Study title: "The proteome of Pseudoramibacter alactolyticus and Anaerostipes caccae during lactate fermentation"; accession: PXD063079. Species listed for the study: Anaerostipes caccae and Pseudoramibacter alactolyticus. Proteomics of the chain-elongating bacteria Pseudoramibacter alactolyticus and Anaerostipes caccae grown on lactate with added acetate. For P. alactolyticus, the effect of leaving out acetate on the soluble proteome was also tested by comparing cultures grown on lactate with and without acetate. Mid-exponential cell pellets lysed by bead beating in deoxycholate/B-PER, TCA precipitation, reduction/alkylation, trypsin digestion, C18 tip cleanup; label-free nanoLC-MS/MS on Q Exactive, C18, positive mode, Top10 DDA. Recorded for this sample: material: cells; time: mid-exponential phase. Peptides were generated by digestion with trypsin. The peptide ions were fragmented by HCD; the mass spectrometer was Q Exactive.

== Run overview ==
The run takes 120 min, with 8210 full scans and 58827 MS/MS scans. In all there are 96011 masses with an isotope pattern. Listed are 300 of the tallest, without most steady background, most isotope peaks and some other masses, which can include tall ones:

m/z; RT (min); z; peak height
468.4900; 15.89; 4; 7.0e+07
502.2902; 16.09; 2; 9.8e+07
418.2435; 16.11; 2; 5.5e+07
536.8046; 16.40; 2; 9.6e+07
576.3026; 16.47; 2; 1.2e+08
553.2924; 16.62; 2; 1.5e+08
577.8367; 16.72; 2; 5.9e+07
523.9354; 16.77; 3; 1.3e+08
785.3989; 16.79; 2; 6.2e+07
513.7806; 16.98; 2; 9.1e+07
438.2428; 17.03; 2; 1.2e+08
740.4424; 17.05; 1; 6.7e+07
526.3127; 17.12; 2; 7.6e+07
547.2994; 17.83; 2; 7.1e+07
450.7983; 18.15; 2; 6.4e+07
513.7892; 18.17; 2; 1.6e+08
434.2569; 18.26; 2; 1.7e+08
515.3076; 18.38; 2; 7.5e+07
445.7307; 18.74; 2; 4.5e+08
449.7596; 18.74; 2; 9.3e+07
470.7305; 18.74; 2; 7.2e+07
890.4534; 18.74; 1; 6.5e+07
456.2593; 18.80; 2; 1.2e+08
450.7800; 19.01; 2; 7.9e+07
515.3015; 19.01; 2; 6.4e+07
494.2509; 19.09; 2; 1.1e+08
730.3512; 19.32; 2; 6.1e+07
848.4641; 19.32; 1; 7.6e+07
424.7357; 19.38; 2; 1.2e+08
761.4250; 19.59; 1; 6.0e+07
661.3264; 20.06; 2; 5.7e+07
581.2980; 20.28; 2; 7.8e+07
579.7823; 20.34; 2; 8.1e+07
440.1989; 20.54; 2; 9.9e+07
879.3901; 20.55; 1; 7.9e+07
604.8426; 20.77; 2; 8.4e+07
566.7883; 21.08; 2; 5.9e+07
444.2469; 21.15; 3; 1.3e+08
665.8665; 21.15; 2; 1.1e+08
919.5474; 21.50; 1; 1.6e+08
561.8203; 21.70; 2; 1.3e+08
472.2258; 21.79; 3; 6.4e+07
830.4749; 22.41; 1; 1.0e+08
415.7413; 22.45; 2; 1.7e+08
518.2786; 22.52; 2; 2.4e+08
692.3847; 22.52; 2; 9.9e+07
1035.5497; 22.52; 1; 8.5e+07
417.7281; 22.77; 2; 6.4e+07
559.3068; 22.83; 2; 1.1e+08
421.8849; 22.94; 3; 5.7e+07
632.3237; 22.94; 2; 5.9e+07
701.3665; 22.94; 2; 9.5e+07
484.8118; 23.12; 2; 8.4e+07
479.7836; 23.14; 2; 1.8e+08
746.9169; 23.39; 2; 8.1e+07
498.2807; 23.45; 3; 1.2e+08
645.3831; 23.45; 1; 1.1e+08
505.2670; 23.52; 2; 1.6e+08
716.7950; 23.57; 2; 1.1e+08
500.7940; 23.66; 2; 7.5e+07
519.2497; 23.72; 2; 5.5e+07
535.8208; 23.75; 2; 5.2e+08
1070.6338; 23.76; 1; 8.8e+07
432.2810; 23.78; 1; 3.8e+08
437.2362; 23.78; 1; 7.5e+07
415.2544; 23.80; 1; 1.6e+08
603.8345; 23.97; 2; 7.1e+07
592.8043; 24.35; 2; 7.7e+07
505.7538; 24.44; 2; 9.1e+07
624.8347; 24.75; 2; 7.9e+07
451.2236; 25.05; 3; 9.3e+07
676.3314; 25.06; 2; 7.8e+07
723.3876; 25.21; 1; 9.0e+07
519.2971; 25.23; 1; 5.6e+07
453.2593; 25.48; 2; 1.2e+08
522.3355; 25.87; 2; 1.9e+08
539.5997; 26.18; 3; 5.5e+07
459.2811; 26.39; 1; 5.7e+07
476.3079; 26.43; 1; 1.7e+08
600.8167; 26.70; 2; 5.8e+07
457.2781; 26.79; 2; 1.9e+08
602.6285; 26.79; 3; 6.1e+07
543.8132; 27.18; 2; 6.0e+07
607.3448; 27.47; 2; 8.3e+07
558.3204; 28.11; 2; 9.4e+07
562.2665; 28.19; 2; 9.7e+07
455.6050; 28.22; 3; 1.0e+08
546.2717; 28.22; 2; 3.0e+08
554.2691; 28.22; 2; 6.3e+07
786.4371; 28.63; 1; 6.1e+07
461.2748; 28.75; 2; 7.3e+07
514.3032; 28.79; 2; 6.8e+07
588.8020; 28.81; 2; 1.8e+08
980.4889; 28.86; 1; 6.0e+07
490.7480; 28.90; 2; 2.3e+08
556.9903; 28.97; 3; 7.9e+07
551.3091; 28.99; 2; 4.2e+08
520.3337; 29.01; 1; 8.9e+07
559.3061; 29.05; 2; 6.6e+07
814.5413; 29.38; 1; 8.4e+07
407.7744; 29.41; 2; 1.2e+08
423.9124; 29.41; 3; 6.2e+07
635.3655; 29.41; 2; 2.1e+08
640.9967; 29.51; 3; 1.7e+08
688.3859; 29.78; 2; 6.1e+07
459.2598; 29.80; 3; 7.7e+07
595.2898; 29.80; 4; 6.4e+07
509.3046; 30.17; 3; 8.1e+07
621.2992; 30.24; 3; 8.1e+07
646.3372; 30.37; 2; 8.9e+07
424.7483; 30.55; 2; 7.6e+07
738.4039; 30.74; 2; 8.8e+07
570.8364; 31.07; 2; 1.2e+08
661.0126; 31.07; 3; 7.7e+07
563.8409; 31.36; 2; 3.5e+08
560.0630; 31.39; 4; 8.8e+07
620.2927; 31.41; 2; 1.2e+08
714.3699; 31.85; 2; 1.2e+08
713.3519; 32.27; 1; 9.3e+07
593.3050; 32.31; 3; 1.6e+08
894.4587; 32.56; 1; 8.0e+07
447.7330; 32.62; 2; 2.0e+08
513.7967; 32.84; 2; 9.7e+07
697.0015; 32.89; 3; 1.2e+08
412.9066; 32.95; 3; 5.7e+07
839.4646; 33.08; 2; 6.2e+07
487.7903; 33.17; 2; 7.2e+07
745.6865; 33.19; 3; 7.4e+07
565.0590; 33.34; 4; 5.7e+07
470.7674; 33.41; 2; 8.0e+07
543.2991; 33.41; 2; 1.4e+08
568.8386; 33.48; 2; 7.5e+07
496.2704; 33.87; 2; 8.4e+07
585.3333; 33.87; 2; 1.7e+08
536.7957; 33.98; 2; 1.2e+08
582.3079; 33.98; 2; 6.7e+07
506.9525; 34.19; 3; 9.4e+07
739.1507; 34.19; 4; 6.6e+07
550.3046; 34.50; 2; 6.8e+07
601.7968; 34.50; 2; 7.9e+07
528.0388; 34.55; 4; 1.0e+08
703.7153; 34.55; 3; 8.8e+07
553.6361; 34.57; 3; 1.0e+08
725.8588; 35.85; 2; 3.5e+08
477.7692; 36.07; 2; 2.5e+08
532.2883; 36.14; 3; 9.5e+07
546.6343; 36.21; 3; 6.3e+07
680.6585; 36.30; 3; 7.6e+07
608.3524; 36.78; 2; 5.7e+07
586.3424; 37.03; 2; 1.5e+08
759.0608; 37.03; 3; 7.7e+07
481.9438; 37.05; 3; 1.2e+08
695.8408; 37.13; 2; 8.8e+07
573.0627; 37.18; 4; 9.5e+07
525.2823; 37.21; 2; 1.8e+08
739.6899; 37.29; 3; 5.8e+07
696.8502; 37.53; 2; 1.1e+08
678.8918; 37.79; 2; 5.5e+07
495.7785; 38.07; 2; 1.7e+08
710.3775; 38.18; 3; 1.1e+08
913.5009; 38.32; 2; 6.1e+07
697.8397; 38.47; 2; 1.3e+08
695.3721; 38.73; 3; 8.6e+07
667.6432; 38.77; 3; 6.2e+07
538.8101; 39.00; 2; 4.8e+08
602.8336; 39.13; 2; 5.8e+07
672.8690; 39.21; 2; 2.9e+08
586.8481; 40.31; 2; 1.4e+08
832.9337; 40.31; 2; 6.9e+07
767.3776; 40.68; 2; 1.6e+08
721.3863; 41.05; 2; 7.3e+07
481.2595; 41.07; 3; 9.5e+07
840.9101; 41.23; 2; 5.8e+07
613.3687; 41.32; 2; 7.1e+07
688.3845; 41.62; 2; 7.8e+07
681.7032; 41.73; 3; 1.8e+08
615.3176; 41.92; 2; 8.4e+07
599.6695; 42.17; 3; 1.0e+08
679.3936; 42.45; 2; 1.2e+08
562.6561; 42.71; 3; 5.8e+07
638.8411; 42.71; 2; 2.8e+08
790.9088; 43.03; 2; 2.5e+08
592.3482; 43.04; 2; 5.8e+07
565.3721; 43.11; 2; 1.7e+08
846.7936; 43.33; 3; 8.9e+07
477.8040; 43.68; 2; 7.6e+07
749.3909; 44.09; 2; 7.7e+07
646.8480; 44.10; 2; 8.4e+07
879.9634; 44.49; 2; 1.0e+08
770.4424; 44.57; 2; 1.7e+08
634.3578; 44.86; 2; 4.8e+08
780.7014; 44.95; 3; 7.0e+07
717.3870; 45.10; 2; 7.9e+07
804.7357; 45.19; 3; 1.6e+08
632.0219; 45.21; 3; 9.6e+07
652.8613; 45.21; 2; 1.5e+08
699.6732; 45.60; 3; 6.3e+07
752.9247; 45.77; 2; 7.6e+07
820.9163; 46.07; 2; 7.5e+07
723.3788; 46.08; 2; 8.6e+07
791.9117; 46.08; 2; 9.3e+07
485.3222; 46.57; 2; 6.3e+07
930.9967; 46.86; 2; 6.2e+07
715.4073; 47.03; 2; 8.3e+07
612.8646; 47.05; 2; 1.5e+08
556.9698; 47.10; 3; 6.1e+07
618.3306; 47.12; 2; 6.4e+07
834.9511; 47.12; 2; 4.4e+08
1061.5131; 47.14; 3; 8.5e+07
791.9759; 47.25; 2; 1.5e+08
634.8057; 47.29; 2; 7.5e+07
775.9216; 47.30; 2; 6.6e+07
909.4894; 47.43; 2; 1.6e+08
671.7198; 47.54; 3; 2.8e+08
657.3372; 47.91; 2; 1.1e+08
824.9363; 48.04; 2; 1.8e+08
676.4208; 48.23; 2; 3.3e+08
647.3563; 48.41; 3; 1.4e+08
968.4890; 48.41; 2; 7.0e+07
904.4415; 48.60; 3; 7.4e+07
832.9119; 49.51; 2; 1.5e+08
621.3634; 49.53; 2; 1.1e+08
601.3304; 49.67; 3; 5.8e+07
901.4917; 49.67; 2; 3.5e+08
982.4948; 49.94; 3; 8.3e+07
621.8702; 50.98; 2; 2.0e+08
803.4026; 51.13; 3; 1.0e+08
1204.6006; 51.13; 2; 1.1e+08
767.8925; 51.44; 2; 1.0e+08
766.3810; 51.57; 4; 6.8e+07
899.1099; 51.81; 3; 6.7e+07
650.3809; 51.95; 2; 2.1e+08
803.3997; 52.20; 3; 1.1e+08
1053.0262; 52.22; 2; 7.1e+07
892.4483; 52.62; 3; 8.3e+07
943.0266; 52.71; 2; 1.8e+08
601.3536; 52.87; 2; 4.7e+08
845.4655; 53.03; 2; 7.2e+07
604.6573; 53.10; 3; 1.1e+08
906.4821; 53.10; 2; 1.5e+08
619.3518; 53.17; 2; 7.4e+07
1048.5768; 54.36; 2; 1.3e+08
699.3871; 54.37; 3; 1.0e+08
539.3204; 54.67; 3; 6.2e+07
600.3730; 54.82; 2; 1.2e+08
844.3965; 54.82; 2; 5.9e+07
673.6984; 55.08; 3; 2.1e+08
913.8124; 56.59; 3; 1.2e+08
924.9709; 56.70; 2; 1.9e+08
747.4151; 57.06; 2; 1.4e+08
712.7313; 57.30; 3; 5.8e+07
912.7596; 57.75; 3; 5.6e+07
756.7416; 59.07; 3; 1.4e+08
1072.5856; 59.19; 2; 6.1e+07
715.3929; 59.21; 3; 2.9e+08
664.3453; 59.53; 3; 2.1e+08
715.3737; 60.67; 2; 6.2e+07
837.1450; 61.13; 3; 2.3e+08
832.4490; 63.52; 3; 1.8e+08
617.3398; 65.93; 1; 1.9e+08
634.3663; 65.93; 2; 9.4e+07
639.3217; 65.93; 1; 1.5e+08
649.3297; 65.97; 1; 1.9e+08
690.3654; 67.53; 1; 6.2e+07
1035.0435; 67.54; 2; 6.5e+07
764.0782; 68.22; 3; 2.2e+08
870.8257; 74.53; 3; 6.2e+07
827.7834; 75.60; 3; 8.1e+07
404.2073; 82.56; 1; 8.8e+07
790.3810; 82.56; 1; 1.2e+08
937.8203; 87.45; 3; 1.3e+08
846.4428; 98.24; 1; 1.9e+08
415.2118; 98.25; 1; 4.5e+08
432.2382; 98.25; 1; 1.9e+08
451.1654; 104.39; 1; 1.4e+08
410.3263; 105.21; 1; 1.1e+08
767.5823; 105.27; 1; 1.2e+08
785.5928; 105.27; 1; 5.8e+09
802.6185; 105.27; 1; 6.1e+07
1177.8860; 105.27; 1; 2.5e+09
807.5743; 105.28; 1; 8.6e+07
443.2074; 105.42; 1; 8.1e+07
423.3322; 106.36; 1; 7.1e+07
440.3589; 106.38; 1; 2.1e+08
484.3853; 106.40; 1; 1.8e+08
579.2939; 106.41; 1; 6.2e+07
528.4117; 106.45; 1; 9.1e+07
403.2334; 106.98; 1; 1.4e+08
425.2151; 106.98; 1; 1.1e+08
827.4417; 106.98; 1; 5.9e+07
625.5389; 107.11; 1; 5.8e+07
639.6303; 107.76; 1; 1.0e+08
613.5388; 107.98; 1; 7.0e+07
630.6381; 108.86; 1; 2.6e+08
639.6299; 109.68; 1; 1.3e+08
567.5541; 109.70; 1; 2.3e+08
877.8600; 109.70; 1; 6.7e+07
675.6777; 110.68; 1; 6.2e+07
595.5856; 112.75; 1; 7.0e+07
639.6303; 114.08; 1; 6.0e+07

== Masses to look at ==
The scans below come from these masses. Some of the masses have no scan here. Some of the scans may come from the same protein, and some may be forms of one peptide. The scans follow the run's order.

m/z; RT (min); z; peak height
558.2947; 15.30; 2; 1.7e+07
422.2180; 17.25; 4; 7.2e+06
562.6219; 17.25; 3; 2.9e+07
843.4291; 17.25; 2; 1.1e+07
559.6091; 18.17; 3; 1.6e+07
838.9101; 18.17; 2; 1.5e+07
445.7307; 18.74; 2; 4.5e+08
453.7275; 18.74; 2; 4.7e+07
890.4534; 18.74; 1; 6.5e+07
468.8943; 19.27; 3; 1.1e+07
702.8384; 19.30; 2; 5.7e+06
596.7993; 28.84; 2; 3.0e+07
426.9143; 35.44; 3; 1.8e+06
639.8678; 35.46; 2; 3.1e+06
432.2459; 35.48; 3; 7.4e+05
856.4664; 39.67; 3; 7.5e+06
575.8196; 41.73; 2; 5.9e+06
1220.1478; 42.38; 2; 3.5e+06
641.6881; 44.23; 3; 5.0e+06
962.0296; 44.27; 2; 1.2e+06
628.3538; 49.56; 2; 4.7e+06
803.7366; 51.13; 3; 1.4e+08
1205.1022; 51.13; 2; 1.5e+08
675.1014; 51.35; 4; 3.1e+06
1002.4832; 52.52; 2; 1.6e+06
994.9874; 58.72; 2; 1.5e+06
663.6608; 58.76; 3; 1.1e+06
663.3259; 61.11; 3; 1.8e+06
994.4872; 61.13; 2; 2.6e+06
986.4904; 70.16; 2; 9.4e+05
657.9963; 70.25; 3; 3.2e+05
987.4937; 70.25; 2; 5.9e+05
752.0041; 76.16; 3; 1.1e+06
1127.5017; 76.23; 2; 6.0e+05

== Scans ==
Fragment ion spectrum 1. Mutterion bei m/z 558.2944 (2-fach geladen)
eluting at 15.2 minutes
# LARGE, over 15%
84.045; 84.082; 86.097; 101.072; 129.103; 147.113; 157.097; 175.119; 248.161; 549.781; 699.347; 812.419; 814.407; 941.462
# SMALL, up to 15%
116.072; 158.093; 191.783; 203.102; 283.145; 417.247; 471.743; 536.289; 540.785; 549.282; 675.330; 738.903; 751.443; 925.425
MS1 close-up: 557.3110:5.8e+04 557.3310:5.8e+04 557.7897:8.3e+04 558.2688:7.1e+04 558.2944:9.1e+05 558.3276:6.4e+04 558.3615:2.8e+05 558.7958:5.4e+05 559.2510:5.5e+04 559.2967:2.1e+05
Match: GVQREEIER
Posterior probability: 0.99
Runners-up: none found
Protein: Elongation factor Tu (tuf, B0MHF0, Anaerostipes caccae)
Matched peaks: 129.103 [a2], 175.119 [y1], 86.097 [imm(L/I)], 699.347 [b6], 941.462 [b8], 101.072 [imm(Q)], 549.781 [precursor-17^2], 812.419 [b7], 157.097 [b2], 814.407 [y6-17], 84.045 [imm(E-18)], 417.247 [y3], 675.330 [y5], 549.282 [precursor-18^2], 158.093 [y1-17], 471.743 [y7-17^2]

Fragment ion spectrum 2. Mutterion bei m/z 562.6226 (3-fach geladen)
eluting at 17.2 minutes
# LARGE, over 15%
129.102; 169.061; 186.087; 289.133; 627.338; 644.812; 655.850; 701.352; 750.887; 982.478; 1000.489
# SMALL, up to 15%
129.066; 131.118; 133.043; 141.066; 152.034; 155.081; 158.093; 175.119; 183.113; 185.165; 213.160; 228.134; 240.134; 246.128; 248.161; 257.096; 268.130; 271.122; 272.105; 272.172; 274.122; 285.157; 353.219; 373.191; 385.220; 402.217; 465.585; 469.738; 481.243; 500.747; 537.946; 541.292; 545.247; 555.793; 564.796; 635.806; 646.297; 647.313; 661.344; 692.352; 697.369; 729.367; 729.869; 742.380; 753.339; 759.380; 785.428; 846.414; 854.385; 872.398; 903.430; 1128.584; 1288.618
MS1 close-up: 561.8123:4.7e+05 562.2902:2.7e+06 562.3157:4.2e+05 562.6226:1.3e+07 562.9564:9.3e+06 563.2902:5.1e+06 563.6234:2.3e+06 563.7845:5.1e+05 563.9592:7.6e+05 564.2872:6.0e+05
Match: GQVLC(cam)KPGSITC(cam)HTK
Posterior probability: 0.99
Runners-up: none found
Protein: Elongation factor Tu (tuf, B0MHF0, Anaerostipes caccae)
Matched peaks: 1000.489 [y9], 186.087 [b2], 289.133 [int C(cam)K], 169.061 [b2-17], 129.102 [y1-18], 701.352 [y12^2], 750.887 [y13^2], 644.812 [y11^2], 982.478 [y9-18], 274.122 [int LC(cam)], 285.157 [b3], 646.297 [y5], 133.043 [imm(C(cam))], 564.796 [y10^2], 903.430 [y8], 1128.584 [y10], 500.747 [y9^2], 373.191 [int VLC(cam)], 185.165 [int VL-28], 228.134 [int QV], 545.247 [y4], 692.352 [y12-18^2], 213.160 [int VL], 248.161 [y2], 246.128 [int LC(cam)-28], 759.380 [y6], 385.220 [y3], 268.130 [b3-17], 555.793 [y10-18^2], 402.217 [int LC(cam)K], 846.414 [y7], 635.806 [y11-18^2], 155.081 [int PG], 1288.618 [y11], 158.093 [a2], 742.380 [y13-17^2]

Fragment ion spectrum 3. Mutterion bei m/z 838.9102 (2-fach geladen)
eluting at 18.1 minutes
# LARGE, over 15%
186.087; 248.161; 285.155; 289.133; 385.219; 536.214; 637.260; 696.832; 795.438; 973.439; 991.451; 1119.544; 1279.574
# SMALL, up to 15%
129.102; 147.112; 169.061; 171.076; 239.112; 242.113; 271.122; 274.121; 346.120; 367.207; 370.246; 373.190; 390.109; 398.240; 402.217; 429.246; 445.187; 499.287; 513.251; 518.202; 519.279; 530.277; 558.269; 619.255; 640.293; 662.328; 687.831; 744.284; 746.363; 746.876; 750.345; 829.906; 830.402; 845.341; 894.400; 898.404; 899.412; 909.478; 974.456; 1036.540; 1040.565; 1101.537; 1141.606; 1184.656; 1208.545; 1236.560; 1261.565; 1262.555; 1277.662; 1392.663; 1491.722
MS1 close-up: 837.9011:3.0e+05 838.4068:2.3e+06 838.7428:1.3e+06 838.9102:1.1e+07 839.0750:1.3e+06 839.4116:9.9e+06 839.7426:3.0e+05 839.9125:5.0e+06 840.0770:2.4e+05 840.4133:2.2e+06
Relative to scan 2, the neutral mass is about 9.04 Da lighter. The peaks in common include that scan's b2, b3, y2 and y3. Moved by the same mass: that scan's y4 to 536.214, y5 to 637.260, y6 to 750.345, y8 to 894.400, y9 to 991.451.
Match: GQVLC(cam)KPGSITC(triox)HTK
Posterior probability: 0.90
Runners-up: none found
Protein: Elongation factor Tu (tuf, B0MHF0, Anaerostipes caccae)
Matched peaks: 991.451 [y9], 186.087 [b2], 285.155 [b3], 289.133 [int C(cam)K], 385.219 [y3], 248.161 [y2], 637.260 [y5], 973.439 [y9-18], 1279.574 [y11], 536.214 [y4], 1119.544 [y10], 696.832 [y12^2], 830.402 [precursor-17^2], 274.121 [int LC(cam)], 398.240 [b4], 1392.663 [y12], 129.102 [y1-18], 829.906 [precursor-18^2], 746.363 [y13^2], 367.207 [y3-18], 558.269 [b5], 750.345 [y6], 169.061 [b2-17], 402.217 [int LC(cam)K], 894.400 [y8], 373.190 [int VLC(cam)], 1141.606 [b11], 1262.555 [y11-17], 1040.565 [b10], 242.113 [int PGS], 640.293 [y11^2], 1101.537 [y10-18], 619.255 [y5-18], 1491.722 [y13], 1261.565 [y11-18], 390.109 [int TC(triox)H], 239.112 [int HT], 147.112 [y1], 530.277 [a5], 370.246 [a4], 687.831 [y12-18^2], 518.202 [y4-18]

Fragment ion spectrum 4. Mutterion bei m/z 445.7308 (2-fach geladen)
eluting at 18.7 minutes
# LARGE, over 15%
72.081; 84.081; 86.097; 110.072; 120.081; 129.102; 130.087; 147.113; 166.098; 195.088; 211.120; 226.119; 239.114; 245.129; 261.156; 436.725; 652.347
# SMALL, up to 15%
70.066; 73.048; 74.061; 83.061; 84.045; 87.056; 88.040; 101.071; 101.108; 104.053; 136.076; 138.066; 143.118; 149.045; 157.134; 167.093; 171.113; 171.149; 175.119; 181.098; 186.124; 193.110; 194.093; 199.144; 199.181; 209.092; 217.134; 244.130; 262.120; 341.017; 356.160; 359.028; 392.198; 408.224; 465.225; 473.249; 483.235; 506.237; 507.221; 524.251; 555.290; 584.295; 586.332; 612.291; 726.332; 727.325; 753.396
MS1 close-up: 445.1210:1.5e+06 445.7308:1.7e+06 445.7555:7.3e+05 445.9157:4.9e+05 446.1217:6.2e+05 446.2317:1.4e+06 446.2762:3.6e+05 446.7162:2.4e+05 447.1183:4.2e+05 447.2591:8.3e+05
Match: HTPFFNK
Posterior probability: 0.99
Runners-up: none found
Protein: Elongation factor Tu (tuf, B0MHF0, Anaerostipes caccae)
Matched peaks: 110.072 [imm(H)], 129.102 [y1-18], 239.114 [b2], 84.081 [imm(K-17)], 120.081 [imm(F)], 147.113 [y1], 652.347 [y5], 130.087 [y1-17], 436.725 [precursor-18^2], 211.120 [a2], 245.129 [int PF], 261.156 [y2], 70.066 [imm(P)], 408.224 [y3], 87.056 [imm(N)], 612.291 [b5-18], 217.134 [int PF-28], 483.235 [b4], 392.198 [int PFF], 244.130 [y2-17], 465.225 [b4-18], 727.325 [b6-17], 726.332 [b6-18], 753.396 [y6], 74.061 [imm(T)], 555.290 [y4], 506.237 [int PFFN], 262.120 [int FN], 101.108 [imm(K)]

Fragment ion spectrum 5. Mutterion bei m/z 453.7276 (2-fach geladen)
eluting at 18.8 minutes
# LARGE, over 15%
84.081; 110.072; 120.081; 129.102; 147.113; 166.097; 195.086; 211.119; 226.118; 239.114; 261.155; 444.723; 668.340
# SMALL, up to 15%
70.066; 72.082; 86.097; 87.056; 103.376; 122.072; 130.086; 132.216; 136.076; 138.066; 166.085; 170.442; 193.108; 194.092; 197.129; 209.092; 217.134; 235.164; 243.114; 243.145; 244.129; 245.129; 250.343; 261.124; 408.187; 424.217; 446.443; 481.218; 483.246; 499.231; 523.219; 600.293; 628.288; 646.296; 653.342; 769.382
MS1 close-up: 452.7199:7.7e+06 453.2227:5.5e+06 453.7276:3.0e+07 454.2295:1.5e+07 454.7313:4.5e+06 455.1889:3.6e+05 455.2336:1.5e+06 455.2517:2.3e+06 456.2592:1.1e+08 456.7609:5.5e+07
Against scan 4, this peptide measures about 15.99 Da heavier. Recurring here: that scan's b2, y1 and y2. Moved by the same mass: scan 4's b4 to 499.231, y5 to 668.340, y6 to 769.382.
Match: HTP(ox)FFNK
Posterior probability: 0.75
Runners-up: none found
Protein: Elongation factor Tu (tuf, B0MHF0, Anaerostipes caccae), if the peptide is right
Matched peaks: 110.072 [imm(H)], 239.114 [b2], 129.102 [y1-18], 84.081 [imm(K-17)], 120.081 [imm(F)], 147.113 [y1], 261.155 [y2], 211.119 [a2], 444.723 [precursor-18^2], 668.340 [y5], 70.066 [imm(P)], 130.086 [y1-17], 244.129 [y2-17], 87.056 [imm(N)], 628.288 [b5-18], 499.231 [b4], 769.382 [y6], 261.124 [int P(ox)F], 481.218 [b4-18], 646.296 [b5], 243.145 [y2-18]

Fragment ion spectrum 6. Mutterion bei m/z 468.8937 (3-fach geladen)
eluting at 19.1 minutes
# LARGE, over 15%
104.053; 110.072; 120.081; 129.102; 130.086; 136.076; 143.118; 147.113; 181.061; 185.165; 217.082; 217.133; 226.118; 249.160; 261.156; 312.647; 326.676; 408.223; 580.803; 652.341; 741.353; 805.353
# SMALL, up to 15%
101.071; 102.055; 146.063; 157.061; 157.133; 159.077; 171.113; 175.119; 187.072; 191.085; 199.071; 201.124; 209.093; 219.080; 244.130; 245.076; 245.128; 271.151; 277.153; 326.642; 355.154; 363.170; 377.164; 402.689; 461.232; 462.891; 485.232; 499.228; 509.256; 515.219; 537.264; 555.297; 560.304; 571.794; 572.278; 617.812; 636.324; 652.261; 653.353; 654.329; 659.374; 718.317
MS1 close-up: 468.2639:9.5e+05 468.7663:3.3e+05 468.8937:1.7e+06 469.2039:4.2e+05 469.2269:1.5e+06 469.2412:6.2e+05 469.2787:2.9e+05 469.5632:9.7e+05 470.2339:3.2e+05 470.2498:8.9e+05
Against scan 4, the neutral mass is about 514.21 Da heavier. Recurring here: scan 4's y1, y2, y3, y4 and y5.
Match: DEGGRHTPFFNK
Posterior probability: 0.99
Runners-up: none found
Protein: Elongation factor Tu (tuf, B0MHF0, Anaerostipes caccae)
Matched peaks: 129.102 [y1-18], 217.082 [a2], 120.081 [imm(F)], 147.113 [y1], 110.072 [imm(H)], 130.086 [y1-17], 261.156 [y2], 408.223 [y3], 652.341 [y5], 580.803 [y10^2], 326.676 [y5^2], 102.055 [imm(E)], 462.891 [precursor-18^3], 555.297 [y4], 245.076 [b2], 515.219 [b5], 636.324 [y11-18^2], 499.228 [b9^2], 326.642 [b6^2], 571.794 [y10-18^2], 244.130 [y2-17], 377.164 [b7^2], 271.151 [int GGR]

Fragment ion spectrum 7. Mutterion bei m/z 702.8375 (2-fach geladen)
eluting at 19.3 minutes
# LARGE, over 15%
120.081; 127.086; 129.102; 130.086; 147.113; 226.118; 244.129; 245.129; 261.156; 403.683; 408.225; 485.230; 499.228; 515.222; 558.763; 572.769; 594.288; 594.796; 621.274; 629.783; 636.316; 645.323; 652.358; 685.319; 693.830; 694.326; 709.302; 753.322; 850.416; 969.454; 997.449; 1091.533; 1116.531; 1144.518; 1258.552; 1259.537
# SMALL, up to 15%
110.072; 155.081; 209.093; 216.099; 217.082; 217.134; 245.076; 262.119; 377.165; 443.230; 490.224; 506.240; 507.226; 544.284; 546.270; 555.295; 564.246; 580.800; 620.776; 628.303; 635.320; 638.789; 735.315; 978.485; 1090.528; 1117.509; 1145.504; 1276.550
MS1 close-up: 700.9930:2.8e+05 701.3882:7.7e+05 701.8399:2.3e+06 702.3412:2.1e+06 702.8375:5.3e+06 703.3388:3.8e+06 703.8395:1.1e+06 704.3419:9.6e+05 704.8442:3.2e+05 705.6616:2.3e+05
The same neutral mass as scan 6, at another charge and at about the same time. Shared peaks include that scan's b5, b7^2, b9^2, y1, y2, y3, y4 and y10^2.
Match: DEGGRHTPFFNK
Posterior probability: 0.99
Runners-up: none found
Protein: Elongation factor Tu (tuf, B0MHF0, Anaerostipes caccae)
Matched peaks: 129.102 [y1-18], 261.156 [y2], 694.326 [precursor-17^2], 693.830 [precursor-18^2], 753.322 [b7], 1144.518 [b10], 147.113 [y1], 997.449 [b9], 499.228 [b9^2], 645.323 [y11^2], 408.225 [y3], 969.454 [a9], 629.783 [b11^2], 120.081 [imm(F)], 244.129 [y2-17], 130.086 [y1-17], 245.129 [int PF], 515.222 [b5], 621.274 [b11-17^2], 1258.552 [b11], 636.316 [y11-18^2], 572.769 [b10^2], 735.315 [b7-18], 490.224 [b9-18^2], 580.800 [y10^2], 620.776 [b11-18^2], 555.295 [y4], 217.134 [int PF-28], 506.240 [int PFFN], 217.082 [a2], 110.072 [imm(H)], 377.165 [b7^2], 635.320 [y5-17], 245.076 [b2], 262.119 [int FN], 564.246 [b10-17^2]

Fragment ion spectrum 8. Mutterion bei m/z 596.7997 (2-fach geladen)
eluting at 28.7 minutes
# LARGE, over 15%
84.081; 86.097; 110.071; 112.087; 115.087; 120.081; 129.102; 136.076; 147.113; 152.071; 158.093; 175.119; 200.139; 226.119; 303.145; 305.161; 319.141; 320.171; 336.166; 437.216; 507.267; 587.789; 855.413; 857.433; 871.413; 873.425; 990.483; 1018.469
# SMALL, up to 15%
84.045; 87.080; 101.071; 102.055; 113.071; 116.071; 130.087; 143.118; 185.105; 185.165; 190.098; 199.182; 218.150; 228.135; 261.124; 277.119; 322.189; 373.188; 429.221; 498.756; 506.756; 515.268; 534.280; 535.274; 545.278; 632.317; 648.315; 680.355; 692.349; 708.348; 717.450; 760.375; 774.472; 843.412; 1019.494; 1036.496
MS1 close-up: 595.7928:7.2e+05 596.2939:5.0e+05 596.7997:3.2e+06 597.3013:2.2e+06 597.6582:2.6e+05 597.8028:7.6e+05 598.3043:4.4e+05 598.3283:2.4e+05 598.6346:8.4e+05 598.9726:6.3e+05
Match: YRP(ox)QFYFR
Posterior probability: 0.70
Runners-up: none found
Protein: Elongation factor Tu (tuf, B0MHF0, Anaerostipes caccae), if the peptide is right
Matched peaks: 873.425 [y6], 120.081 [imm(F)], 136.076 [imm(Y)], 175.119 [y1], 303.145 [b2-17], 320.171 [b2], 990.483 [a7], 871.413 [b6], 158.093 [y1-17], 437.216 [y6^2], 305.161 [y2-17], 112.087 [imm(R-17)], 1018.469 [b7], 587.789 [precursor-18^2], 708.348 [b5], 843.412 [a6], 632.317 [y4], 506.756 [y7-17^2], 84.045 [imm(Q-17)], 101.071 [imm(Q)], 760.375 [y5], 680.355 [a5], 322.189 [y2], 515.268 [y7^2]

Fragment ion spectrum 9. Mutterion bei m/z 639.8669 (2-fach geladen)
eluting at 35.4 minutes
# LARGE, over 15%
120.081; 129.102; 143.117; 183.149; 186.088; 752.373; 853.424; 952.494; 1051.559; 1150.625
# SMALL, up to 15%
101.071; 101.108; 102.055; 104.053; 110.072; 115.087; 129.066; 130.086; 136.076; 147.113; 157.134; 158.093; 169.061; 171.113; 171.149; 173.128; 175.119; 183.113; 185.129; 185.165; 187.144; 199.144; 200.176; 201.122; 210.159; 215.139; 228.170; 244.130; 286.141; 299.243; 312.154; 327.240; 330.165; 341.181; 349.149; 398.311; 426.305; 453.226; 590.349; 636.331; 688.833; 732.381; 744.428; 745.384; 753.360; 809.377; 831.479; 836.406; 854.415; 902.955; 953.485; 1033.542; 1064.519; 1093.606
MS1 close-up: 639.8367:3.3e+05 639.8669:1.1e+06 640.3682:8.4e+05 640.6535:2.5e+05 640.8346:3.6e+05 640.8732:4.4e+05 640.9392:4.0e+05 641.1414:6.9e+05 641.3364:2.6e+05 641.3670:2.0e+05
Match: KVVVTGIEMFR
Posterior probability: 0.99
Runners-up: none found
Protein: Elongation factor Tu (tuf, B0MHF0, Anaerostipes caccae)
Matched peaks: 1051.559 [y9], 853.424 [y7], 952.494 [y8], 120.081 [imm(F)], 752.373 [y6], 1150.625 [y10], 327.240 [b3], 175.119 [y1], 836.406 [y7-17], 101.108 [a1], 228.170 [b2], 102.055 [imm(E)], 426.305 [b4], 453.226 [y3], 210.159 [b2-18], 104.053 [imm(M)], 398.311 [a4], 299.243 [a3], 158.093 [y1-17], 200.176 [a2], 1033.542 [y9-18]

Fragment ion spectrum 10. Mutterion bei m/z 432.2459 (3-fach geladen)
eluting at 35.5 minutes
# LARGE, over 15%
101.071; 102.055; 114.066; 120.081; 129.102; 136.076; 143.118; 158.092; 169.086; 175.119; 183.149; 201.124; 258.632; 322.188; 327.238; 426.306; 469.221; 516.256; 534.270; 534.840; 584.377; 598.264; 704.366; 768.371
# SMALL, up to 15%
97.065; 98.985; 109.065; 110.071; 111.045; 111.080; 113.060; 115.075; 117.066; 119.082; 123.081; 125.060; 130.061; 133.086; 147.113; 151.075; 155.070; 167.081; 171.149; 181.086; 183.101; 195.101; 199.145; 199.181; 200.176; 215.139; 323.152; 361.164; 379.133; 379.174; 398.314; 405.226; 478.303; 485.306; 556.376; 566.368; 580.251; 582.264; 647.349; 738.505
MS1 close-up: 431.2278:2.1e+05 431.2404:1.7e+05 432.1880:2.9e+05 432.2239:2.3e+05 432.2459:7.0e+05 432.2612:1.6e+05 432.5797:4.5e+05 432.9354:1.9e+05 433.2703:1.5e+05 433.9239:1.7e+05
Relative to scan 9, this peptide measures about 16.00 Da heavier. Shared peaks include scan 9's b3, b4 and y1. Moved by the same mass: that scan's y3 to 469.221, y6 to 768.371.
Match: KVVVTGIEM(ox)FR
Posterior probability: 0.99
Runners-up: none found
Protein: Elongation factor Tu (tuf, B0MHF0, Anaerostipes caccae)
Matched peaks: 598.264 [y4], 534.270 [y4-64], 584.377 [b6], 175.119 [y1], 322.188 [y2], 102.055 [imm(E)], 327.238 [b3], 469.221 [y3], 120.081 [imm(F)], 426.306 [b4], 158.092 [y1-17], 768.371 [y6], 405.226 [y3-64], 647.349 [y5-64], 580.251 [y4-18], 398.314 [a4], 200.176 [a2], 566.368 [b6-18]

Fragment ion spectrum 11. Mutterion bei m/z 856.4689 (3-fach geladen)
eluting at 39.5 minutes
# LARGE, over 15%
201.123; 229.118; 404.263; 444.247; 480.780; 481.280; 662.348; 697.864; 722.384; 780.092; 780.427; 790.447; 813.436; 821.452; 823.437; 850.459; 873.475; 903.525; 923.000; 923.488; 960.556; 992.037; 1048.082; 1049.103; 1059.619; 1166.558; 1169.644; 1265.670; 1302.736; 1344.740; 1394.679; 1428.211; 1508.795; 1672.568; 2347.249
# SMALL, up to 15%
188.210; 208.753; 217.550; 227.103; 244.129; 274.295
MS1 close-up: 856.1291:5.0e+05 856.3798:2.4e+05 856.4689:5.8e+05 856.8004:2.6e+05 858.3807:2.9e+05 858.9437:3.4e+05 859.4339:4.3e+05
Match: VESGVLHVSEEVEIVGIKEETRK selected as M+1
Posterior probability: 0.99
Runners-up: none found
Protein: Elongation factor Tu (tuf, B0MHF0, Anaerostipes caccae)
Matched peaks: 960.556 [y8], 1059.619 [y9], 1394.679 [b13], 780.427 [y21^3 isotope], 790.447 [y6], 923.000 [y16^2], 1048.082 [y18^2], 1166.558 [b11], 873.475 [y15^2], 662.348 [y5], 404.263 [y3], 201.123 [a2], 722.384 [b7], 229.118 [b2], 780.092 [y21^3], 903.525 [y7], 821.452 [b8], 1169.644 [y21^2], 823.437 [b16-18^2], 850.459 [precursor-17^3], 481.280 [y8^2 isotope], 480.780 [y8^2], 244.129 [int SGV]

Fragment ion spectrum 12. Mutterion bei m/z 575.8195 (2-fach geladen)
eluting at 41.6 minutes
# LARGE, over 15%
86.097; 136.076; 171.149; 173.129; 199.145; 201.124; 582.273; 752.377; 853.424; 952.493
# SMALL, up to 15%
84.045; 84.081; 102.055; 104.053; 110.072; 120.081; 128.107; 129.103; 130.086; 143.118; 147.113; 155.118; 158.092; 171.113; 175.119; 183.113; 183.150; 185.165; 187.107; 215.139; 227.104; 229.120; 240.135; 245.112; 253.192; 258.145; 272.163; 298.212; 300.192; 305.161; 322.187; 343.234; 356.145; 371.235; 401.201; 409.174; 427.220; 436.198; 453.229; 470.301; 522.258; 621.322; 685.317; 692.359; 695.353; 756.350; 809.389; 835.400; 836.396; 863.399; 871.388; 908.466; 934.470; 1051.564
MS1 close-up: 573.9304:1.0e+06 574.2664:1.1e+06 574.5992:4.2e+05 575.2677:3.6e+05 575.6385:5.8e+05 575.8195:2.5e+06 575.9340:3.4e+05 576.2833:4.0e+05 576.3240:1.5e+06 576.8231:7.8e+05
Compared with scan 9, this peptide measures about 128.09 Da lighter. Shared peaks include scan 9's y1, y3, y6, y7, y8 and y9. Moved by the same mass: scan 9's b3 to 199.145 (b2 here), b4 to 298.212 (b3 here).
Match: VVVTGIEMFR
Posterior probability: 0.99
Runners-up: none found
Protein: Elongation factor Tu (tuf, B0MHF0, Anaerostipes caccae)
Matched peaks: 171.149 [a2], 952.493 [y8], 199.145 [b2], 853.424 [y7], 752.377 [y6], 86.097 [imm(L/I)], 201.124 [int VT], 173.129 [int VT-28], 582.273 [y4], 175.119 [y1], 120.081 [imm(F)], 453.229 [y3], 102.055 [imm(E)], 1051.564 [y9], 695.353 [y5], 298.212 [b3], 143.118 [int GI-28], 84.045 [imm(E-18)], 240.135 [int VTG-18], 272.163 [int TGI], 305.161 [y2-17], 258.145 [int VTG], 171.113 [int GI], 183.113 [int VT-18], 322.187 [y2], 436.198 [y3-17], 836.396 [y7-17], 104.053 [imm(M)], 158.092 [y1-17], 401.201 [int TGIE], 427.220 [y7^2], 300.192 [int VVT]

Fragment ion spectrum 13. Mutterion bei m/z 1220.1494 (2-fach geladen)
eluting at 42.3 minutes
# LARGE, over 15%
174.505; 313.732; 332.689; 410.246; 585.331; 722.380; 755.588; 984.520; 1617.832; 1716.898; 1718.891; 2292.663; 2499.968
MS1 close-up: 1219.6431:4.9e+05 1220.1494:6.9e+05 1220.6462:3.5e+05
Match: VESGVLHVSEEVEIVGIKEETR selected as M+1
Posterior probability: 0.60
Runners-up: none found
Protein: Elongation factor Tu (tuf, B0MHF0, Anaerostipes caccae), if the peptide is right
Matched peaks: 1617.832 [y14], 722.380 [b7], 1716.898 [y15], 585.331 [b6]

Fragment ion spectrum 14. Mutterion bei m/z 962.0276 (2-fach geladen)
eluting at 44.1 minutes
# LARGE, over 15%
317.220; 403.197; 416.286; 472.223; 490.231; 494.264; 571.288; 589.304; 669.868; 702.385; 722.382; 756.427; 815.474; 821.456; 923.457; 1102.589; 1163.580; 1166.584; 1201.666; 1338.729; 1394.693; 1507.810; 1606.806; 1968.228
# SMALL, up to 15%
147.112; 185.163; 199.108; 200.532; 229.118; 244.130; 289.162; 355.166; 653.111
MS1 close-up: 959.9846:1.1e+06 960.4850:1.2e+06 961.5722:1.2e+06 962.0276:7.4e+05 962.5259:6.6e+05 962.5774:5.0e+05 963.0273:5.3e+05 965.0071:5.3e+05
Match: VESGVLHVSEEVEIVGIK
Posterior probability: 0.99
Runners-up: none found
Protein: Elongation factor Tu (tuf, B0MHF0, Anaerostipes caccae)
Matched peaks: 1102.589 [y10], 1338.729 [y12], 1201.666 [y11], 722.382 [b7], 1394.693 [b13], 317.220 [y3], 416.286 [y4], 821.456 [b8], 1166.584 [b11], 669.868 [y12^2], 355.166 [b4-18], 147.112 [y1], 244.130 [int SGV], 229.118 [b2]

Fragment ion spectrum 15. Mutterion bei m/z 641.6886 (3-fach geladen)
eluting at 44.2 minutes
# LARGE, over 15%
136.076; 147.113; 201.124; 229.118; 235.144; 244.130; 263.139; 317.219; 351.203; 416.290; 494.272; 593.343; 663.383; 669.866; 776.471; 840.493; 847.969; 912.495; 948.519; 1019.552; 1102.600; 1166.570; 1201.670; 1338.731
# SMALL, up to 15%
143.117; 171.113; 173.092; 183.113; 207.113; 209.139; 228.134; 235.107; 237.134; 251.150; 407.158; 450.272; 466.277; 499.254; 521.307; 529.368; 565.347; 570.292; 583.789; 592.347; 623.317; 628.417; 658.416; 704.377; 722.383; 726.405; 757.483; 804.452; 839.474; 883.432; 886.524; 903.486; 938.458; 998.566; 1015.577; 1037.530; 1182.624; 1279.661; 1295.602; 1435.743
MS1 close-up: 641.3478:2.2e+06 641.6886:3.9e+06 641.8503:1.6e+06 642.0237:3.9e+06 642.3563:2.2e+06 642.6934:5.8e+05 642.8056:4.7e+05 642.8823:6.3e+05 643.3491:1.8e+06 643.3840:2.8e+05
The same neutral mass as scan 14, in a different charge state and at about the same time. Recurring here: scan 14's b11, y1, y3, y4, y10, y11, y12 and y12^2.
Match: VESGVLHVSEEVEIVGIK
Posterior probability: 0.99
Runners-up: none found
Protein: Elongation factor Tu (tuf, B0MHF0, Anaerostipes caccae)
Matched peaks: 201.124 [a2], 1102.600 [y10], 229.118 [b2], 847.969 [y16^2], 1201.670 [y11], 669.866 [y12^2], 317.219 [y3], 912.495 [y17^2], 1338.731 [y12], 1166.570 [b11], 416.290 [y4], 244.130 [int SGV], 147.113 [y1], 251.150 [int LH], 658.416 [y6], 903.486 [y17-18^2], 529.368 [y5], 1015.577 [y9], 171.113 [int GI], 726.405 [y13^2], 237.134 [int HV], 143.117 [int GI-28], 1037.530 [b10], 722.383 [b7], 886.524 [y8], 583.789 [b11^2], 757.483 [y7], 804.452 [y15^2], 704.377 [b7-18], 209.139 [int HV-28]
Likely co-fragmented peptide: VYAGDIAAAVGFK (2+), giving 263.139 [b2], 351.203 [y3], 450.272 [y4], 521.307 [y5], 592.347 [y6], 663.383 [y7], 776.471 [y8], 948.519 [y10], 1019.552 [y11], 1182.624 [y12]

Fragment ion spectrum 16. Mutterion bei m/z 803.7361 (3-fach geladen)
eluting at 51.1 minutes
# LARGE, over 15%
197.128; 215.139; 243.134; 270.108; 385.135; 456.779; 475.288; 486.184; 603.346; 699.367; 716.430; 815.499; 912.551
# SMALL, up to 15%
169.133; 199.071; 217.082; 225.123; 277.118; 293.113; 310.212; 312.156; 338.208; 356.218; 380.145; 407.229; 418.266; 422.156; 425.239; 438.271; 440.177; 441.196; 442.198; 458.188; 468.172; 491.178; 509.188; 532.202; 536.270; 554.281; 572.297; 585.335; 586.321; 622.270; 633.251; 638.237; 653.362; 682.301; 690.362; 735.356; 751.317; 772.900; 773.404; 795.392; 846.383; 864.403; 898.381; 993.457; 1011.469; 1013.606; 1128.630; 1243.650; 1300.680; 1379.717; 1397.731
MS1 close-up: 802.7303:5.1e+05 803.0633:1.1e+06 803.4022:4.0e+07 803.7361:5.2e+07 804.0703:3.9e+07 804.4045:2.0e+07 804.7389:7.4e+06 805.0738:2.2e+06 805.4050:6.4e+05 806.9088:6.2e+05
Match: ELLSEYEFPGDDTPVIQGSALK selected as M+1
Posterior probability: 0.99
Runners-up: none found
Protein: Elongation factor Tu (tuf, B0MHF0, Anaerostipes caccae)
Matched peaks: 912.551 [y9], 716.430 [y7], 385.135 [int PGDD], 456.779 [y9^2], 475.288 [y5], 215.139 [a2], 603.346 [y6], 699.367 [y14^2], 243.134 [b2], 486.184 [int PGDDT], 270.108 [int PGD], 815.499 [y8], 197.128 [int PV], 1397.731 [y14], 169.133 [int PV-28], 293.113 [int EY], 586.321 [y6-17], 1300.680 [y13], 1013.606 [y10], 690.362 [y14-18^2], 509.188 [int SEYE], 864.403 [b7], 1379.717 [y14-18], 1128.630 [y11], 217.082 [int SE], 554.281 [b5-18], 380.145 [int SEY], 1011.469 [b8], 425.239 [b4-18], 773.404 [y15^2 isotope], 338.208 [b3-18], 846.383 [b7-18], 310.212 [int PVI], 199.071 [int SE-18], 735.356 [b6], 356.218 [b3], 422.156 [int EYE], 1243.650 [y12], 225.123 [b2-18], 772.900 [y15^2], 418.266 [y4], 585.335 [y6-18], 438.271 [int PVIQ], 993.457 [b8-18], 277.118 [int EF], 572.297 [b5]

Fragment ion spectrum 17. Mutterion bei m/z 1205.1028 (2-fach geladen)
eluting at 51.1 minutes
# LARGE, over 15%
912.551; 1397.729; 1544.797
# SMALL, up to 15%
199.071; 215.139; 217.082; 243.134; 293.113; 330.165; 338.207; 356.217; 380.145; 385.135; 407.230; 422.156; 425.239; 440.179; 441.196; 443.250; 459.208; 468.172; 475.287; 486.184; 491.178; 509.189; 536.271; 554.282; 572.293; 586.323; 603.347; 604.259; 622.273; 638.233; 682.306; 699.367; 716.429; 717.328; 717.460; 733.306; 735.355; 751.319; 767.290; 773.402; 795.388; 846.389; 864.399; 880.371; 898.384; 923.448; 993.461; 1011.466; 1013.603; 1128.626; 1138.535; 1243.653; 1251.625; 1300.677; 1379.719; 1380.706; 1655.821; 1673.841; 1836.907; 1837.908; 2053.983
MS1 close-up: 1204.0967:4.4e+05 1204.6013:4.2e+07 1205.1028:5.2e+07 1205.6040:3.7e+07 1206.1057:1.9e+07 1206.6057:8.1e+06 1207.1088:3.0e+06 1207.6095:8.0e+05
Match: ELLSEYEFPGDDTPVIQGSALK selected as M+1
Posterior probability: 0.99
Runners-up: none found
Protein: Elongation factor Tu (tuf, B0MHF0, Anaerostipes caccae)
Matched peaks: 1397.729 [y14], 1544.797 [y15], 912.551 [y9], 603.347 [y6], 243.134 [b2], 716.429 [y7], 1013.603 [y10], 1673.841 [y16], 1837.908 [y17 isotope], 475.287 [y5], 1300.677 [y13], 293.113 [int EY], 1836.907 [y17], 554.282 [b5-18], 1128.626 [y11], 509.189 [int SEYE], 864.399 [b7], 380.145 [int SEY], 215.139 [a2], 1380.706 [y14-17], 1379.719 [y14-18], 586.323 [y6-17], 338.207 [b3-18], 735.355 [b6], 217.082 [int SE], 356.217 [b3], 699.367 [y14^2], 846.389 [b7-18], 486.184 [int PGDDT], 425.239 [b4-18], 422.156 [int EYE], 572.293 [b5], 440.179 [int YEF], 199.071 [int SE-18], 1011.466 [b8], 1243.653 [y12], 443.250 [b4], 330.165 [int LSE], 993.461 [b8-18], 1655.821 [y16-18], 385.135 [int PGDD]

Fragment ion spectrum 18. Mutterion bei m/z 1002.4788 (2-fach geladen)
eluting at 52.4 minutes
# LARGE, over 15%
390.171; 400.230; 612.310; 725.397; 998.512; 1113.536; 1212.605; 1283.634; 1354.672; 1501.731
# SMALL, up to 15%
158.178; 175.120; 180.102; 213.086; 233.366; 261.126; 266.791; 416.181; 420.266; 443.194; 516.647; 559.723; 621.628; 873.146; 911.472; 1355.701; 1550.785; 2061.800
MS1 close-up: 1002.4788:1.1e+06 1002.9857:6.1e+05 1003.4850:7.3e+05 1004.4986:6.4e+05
Match: IM(ox)ELM(ox)AAVDSWIPDPQR
Posterior probability: 0.90
Runners-up: none found
Protein: Elongation factor Tu (tuf, B0MHF0, Anaerostipes caccae)
Matched peaks: 400.230 [y3], 612.310 [y5], 1354.672 [y12], 1212.605 [y10], 1283.634 [y11], 390.171 [b3], 1113.536 [y9], 998.512 [y8], 1501.731 [y13], 725.397 [y6], 911.472 [y7], 261.126 [b2], 175.120 [y1], 213.086 [int PD]

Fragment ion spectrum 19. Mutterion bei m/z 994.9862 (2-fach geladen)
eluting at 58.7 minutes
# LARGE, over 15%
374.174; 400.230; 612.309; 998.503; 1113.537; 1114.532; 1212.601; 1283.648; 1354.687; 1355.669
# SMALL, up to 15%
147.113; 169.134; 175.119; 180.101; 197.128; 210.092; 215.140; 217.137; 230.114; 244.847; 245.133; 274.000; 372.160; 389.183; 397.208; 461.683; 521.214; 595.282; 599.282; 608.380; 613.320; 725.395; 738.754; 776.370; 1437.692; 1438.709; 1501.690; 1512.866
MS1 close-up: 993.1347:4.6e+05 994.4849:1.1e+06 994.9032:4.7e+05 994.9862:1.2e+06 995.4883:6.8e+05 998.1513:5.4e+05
Match: IMELM(ox)AAVDSWIPDPQR selected as M+1
Posterior probability: 0.99
Runners-up: none found
Protein: Elongation factor Tu (tuf, B0MHF0, Anaerostipes caccae)
Matched peaks: 400.230 [y3], 612.309 [y5], 1354.687 [y12], 374.174 [b3], 1212.601 [y10], 1283.648 [y11], 1114.532 [y9 isotope], 1113.537 [y9], 998.503 [y8], 217.137 [a2], 725.395 [y6], 245.133 [b2], 1501.690 [y13], 595.282 [y5-17], 389.183 [int M(ox)AAV], 776.370 [b7], 175.119 [y1]

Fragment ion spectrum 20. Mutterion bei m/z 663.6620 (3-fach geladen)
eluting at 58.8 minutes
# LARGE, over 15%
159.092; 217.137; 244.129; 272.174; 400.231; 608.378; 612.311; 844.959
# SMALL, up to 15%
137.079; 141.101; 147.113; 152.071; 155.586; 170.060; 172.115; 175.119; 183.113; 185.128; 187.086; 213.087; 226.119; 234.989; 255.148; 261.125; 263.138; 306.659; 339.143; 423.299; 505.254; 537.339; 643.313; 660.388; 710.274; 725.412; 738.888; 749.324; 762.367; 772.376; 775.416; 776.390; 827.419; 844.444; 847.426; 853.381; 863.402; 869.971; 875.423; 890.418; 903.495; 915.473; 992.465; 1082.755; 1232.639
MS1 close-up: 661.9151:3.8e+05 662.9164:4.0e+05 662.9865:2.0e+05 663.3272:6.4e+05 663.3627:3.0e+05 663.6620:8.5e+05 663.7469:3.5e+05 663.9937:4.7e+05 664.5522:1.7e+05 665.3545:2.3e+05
Match: IM(ox)ELMAAVDSWIPDPQR selected as M+1
Posterior probability: 0.55
Runners-up: IMELM(ox)AAVDSWIPDPQR selected as M+1 (confidence 0.10)
Protein: Elongation factor Tu (tuf, B0MHF0, Anaerostipes caccae), if the peptide is right
Matched peaks, assuming the first: 400.231 [y3], 612.311 [y5], 159.092 [imm(W)], 306.659 [y5^2], 175.119 [y1], 875.423 [b8], 261.125 [b2]

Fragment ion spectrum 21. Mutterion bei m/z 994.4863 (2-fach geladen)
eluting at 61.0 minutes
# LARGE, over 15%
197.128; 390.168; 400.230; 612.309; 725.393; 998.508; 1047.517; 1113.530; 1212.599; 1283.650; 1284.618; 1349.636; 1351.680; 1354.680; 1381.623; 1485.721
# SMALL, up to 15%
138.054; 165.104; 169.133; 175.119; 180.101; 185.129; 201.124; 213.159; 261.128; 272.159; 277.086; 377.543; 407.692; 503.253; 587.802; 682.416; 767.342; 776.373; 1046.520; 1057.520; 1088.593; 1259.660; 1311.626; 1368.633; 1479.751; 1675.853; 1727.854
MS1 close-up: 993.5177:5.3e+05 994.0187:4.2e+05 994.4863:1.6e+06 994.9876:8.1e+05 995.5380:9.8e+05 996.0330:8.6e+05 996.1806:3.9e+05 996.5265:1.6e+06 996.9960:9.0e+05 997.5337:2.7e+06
Against scan 18, the neutral mass is about 15.98 Da lighter. Shared peaks include scan 18's y3, y5, y6, y8, y9, y10, y11 and y12. Moved by the same mass: scan 18's y13 to 1485.721.
Match: IM(ox)ELMAAVDSWIPDPQR
Posterior probability: 0.99
Runners-up: none found
Protein: Elongation factor Tu (tuf, B0MHF0, Anaerostipes caccae)
Matched peaks: 400.230 [y3], 612.309 [y5], 1113.530 [y9], 390.168 [b3], 1354.680 [y12], 1283.650 [y11], 1212.599 [y10], 1485.721 [y13], 998.508 [y8], 197.128 [b2-64], 725.393 [y6], 1727.854 [y15], 776.373 [b7], 503.253 [b4], 175.119 [y1], 277.086 [int M(ox)E], 261.128 [b2]

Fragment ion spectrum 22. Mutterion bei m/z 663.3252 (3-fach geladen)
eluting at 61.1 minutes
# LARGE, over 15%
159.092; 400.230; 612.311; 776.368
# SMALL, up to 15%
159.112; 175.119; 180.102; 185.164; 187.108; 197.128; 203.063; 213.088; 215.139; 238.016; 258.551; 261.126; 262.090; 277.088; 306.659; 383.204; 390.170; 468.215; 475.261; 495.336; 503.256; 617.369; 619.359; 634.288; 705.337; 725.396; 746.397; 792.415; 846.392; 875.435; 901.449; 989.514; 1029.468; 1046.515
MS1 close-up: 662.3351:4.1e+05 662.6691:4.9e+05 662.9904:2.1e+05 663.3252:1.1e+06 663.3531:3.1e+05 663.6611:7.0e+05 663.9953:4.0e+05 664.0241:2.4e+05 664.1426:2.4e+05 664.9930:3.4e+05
The same neutral mass as scan 21, in a different charge state and at about the same time. The peaks in common include that scan's b2, b3, b4, b7, y1, y3, y5 and y6.
Match: IM(ox)ELMAAVDSWIPDPQR
Posterior probability: 0.99
Runners-up: none found
Protein: Elongation factor Tu (tuf, B0MHF0, Anaerostipes caccae)
Matched peaks: 400.230 [y3], 612.311 [y5], 159.092 [imm(W)], 776.368 [b7], 725.396 [y6], 306.659 [y5^2], 705.337 [b6], 175.119 [y1], 390.170 [b3], 503.256 [b4], 875.435 [b8], 383.204 [y3-17], 634.288 [b5], 475.261 [a4], 261.126 [b2], 197.128 [b2-64], 277.088 [int M(ox)E], 213.088 [int PD]

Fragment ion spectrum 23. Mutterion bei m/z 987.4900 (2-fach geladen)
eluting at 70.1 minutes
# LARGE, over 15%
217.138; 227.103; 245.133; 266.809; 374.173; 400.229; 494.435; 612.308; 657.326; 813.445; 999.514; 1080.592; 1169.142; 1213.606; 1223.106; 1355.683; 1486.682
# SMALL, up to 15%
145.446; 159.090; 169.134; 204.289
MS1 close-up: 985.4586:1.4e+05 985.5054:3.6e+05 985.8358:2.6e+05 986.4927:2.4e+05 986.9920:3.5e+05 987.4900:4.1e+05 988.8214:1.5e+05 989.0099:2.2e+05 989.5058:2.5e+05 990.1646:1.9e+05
Match: IMELMAAVDSWIPDPQR selected as M+2
Posterior probability: 0.65
Runners-up: none found
Protein: Elongation factor Tu (tuf, B0MHF0, Anaerostipes caccae), if the peptide is right
Matched peaks: 400.229 [y3], 612.308 [y5], 374.173 [b3], 217.138 [a2], 245.133 [b2], 159.090 [imm(W)]

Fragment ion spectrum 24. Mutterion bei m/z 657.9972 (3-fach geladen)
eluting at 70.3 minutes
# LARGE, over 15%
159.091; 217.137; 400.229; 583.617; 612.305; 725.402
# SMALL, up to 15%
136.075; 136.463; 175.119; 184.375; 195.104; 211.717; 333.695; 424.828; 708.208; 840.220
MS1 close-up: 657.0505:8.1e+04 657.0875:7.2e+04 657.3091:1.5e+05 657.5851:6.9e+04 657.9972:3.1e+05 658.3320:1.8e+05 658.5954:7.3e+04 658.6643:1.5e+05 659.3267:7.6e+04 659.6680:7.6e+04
Compared with scan 22, this peptide measures about 15.98 Da lighter. Shared peaks include that scan's y1, y3, y5 and y6.
Match: IMELMAAVDSWIPDPQR
Posterior probability: 0.90
Runners-up: none found
Protein: Elongation factor Tu (tuf, B0MHF0, Anaerostipes caccae)
Matched peaks: 400.229 [y3], 612.305 [y5], 159.091 [imm(W)], 725.402 [y6], 217.137 [a2], 175.119 [y1]

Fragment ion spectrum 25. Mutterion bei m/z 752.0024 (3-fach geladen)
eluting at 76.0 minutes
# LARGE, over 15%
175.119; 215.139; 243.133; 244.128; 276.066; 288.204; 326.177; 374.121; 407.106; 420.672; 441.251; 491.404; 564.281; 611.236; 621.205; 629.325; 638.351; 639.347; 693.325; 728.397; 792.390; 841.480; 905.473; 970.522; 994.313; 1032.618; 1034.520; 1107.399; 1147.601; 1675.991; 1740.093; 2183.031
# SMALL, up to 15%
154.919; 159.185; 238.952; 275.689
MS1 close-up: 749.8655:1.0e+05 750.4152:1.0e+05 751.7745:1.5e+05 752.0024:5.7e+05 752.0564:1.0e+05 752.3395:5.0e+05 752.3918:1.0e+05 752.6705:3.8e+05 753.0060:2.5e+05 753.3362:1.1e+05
Match: C(cam)DMVDDEELLELVEM(ox)EIR
Posterior probability: 0.99
Runners-up: none found
Protein: Elongation factor Tu (tuf, B0MHF0, Anaerostipes caccae)
Matched peaks: 792.390 [y6], 1034.520 [y8], 693.325 [y5], 905.473 [y7], 994.313 [b8], 970.522 [y8-64], 1107.399 [b9], 407.106 [b3], 841.480 [y7-64], 288.204 [y2], 629.325 [y5-64], 728.397 [y6-64], 243.133 [int EL], 564.281 [y4], 276.066 [b2], 621.205 [b5], 1147.601 [y9], 374.121 [int DEE], 175.119 [y1], 215.139 [int EL-28]

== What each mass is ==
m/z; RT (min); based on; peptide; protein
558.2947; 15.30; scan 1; GVQREEIER; tuf
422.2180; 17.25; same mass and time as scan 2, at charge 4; GQVLC(cam)KPGSITC(cam)HTK; tuf
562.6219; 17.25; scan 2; GQVLC(cam)KPGSITC(cam)HTK; tuf
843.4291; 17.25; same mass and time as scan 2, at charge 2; GQVLC(cam)KPGSITC(cam)HTK; tuf
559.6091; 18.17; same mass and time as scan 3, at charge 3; GQVLC(cam)KPGSITC(triox)HTK; tuf
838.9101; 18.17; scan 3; GQVLC(cam)KPGSITC(triox)HTK; tuf
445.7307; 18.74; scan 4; HTPFFNK; tuf
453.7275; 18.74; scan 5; HTP(ox)FFNK (uncertain); tuf, if the peptide is right
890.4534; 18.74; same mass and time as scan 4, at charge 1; HTPFFNK; tuf
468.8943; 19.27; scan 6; DEGGRHTPFFNK; tuf
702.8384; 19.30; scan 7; DEGGRHTPFFNK; tuf
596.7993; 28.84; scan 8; YRP(ox)QFYFR (uncertain); tuf, if the peptide is right
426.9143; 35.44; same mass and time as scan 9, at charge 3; KVVVTGIEMFR; tuf
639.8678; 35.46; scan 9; KVVVTGIEMFR; tuf
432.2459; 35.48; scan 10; KVVVTGIEM(ox)FR; tuf
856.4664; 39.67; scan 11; VESGVLHVSEEVEIVGIKEETRK selected as M+1; tuf
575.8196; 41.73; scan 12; VVVTGIEMFR; tuf
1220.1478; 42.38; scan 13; VESGVLHVSEEVEIVGIKEETR selected as M+1 (uncertain); tuf, if the peptide is right
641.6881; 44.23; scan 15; VESGVLHVSEEVEIVGIK; tuf
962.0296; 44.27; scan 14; VESGVLHVSEEVEIVGIK; tuf
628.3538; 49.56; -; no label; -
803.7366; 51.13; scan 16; ELLSEYEFPGDDTPVIQGSALK selected as M+1; tuf
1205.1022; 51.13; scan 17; ELLSEYEFPGDDTPVIQGSALK selected as M+1; tuf
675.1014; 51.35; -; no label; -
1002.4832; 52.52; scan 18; IM(ox)ELM(ox)AAVDSWIPDPQR; tuf
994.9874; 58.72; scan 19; IMELM(ox)AAVDSWIPDPQR selected as M+1; tuf
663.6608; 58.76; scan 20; IM(ox)ELMAAVDSWIPDPQR selected as M+1 (uncertain); tuf, if the peptide is right
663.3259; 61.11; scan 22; IM(ox)ELMAAVDSWIPDPQR; tuf
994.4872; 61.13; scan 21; IM(ox)ELMAAVDSWIPDPQR; tuf
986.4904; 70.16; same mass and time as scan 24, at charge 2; IMELMAAVDSWIPDPQR; tuf
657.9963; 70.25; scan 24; IMELMAAVDSWIPDPQR; tuf
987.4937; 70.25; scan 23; IMELMAAVDSWIPDPQR selected as M+2 (uncertain); tuf, if the peptide is right
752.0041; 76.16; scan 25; C(cam)DMVDDEELLELVEM(ox)EIR; tuf
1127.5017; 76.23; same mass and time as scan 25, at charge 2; C(cam)DMVDDEELLELVEM(ox)EIR; tuf

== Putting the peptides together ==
- Scans 1, 2, 3, 4, 6, 7, 9, 10, 11, 12, 14, 15, 16, 17, 18, 19, 21, 22, 24 and 25: 11 peptides of Elongation factor Tu (tuf, B0MHF0, Anaerostipes caccae). These scans cover residues 139-178, 191-207, 234-266, 284-307 and 318-329 of its 397 residues. Scans 5, 8, 13, 20 and 23 may belong here too.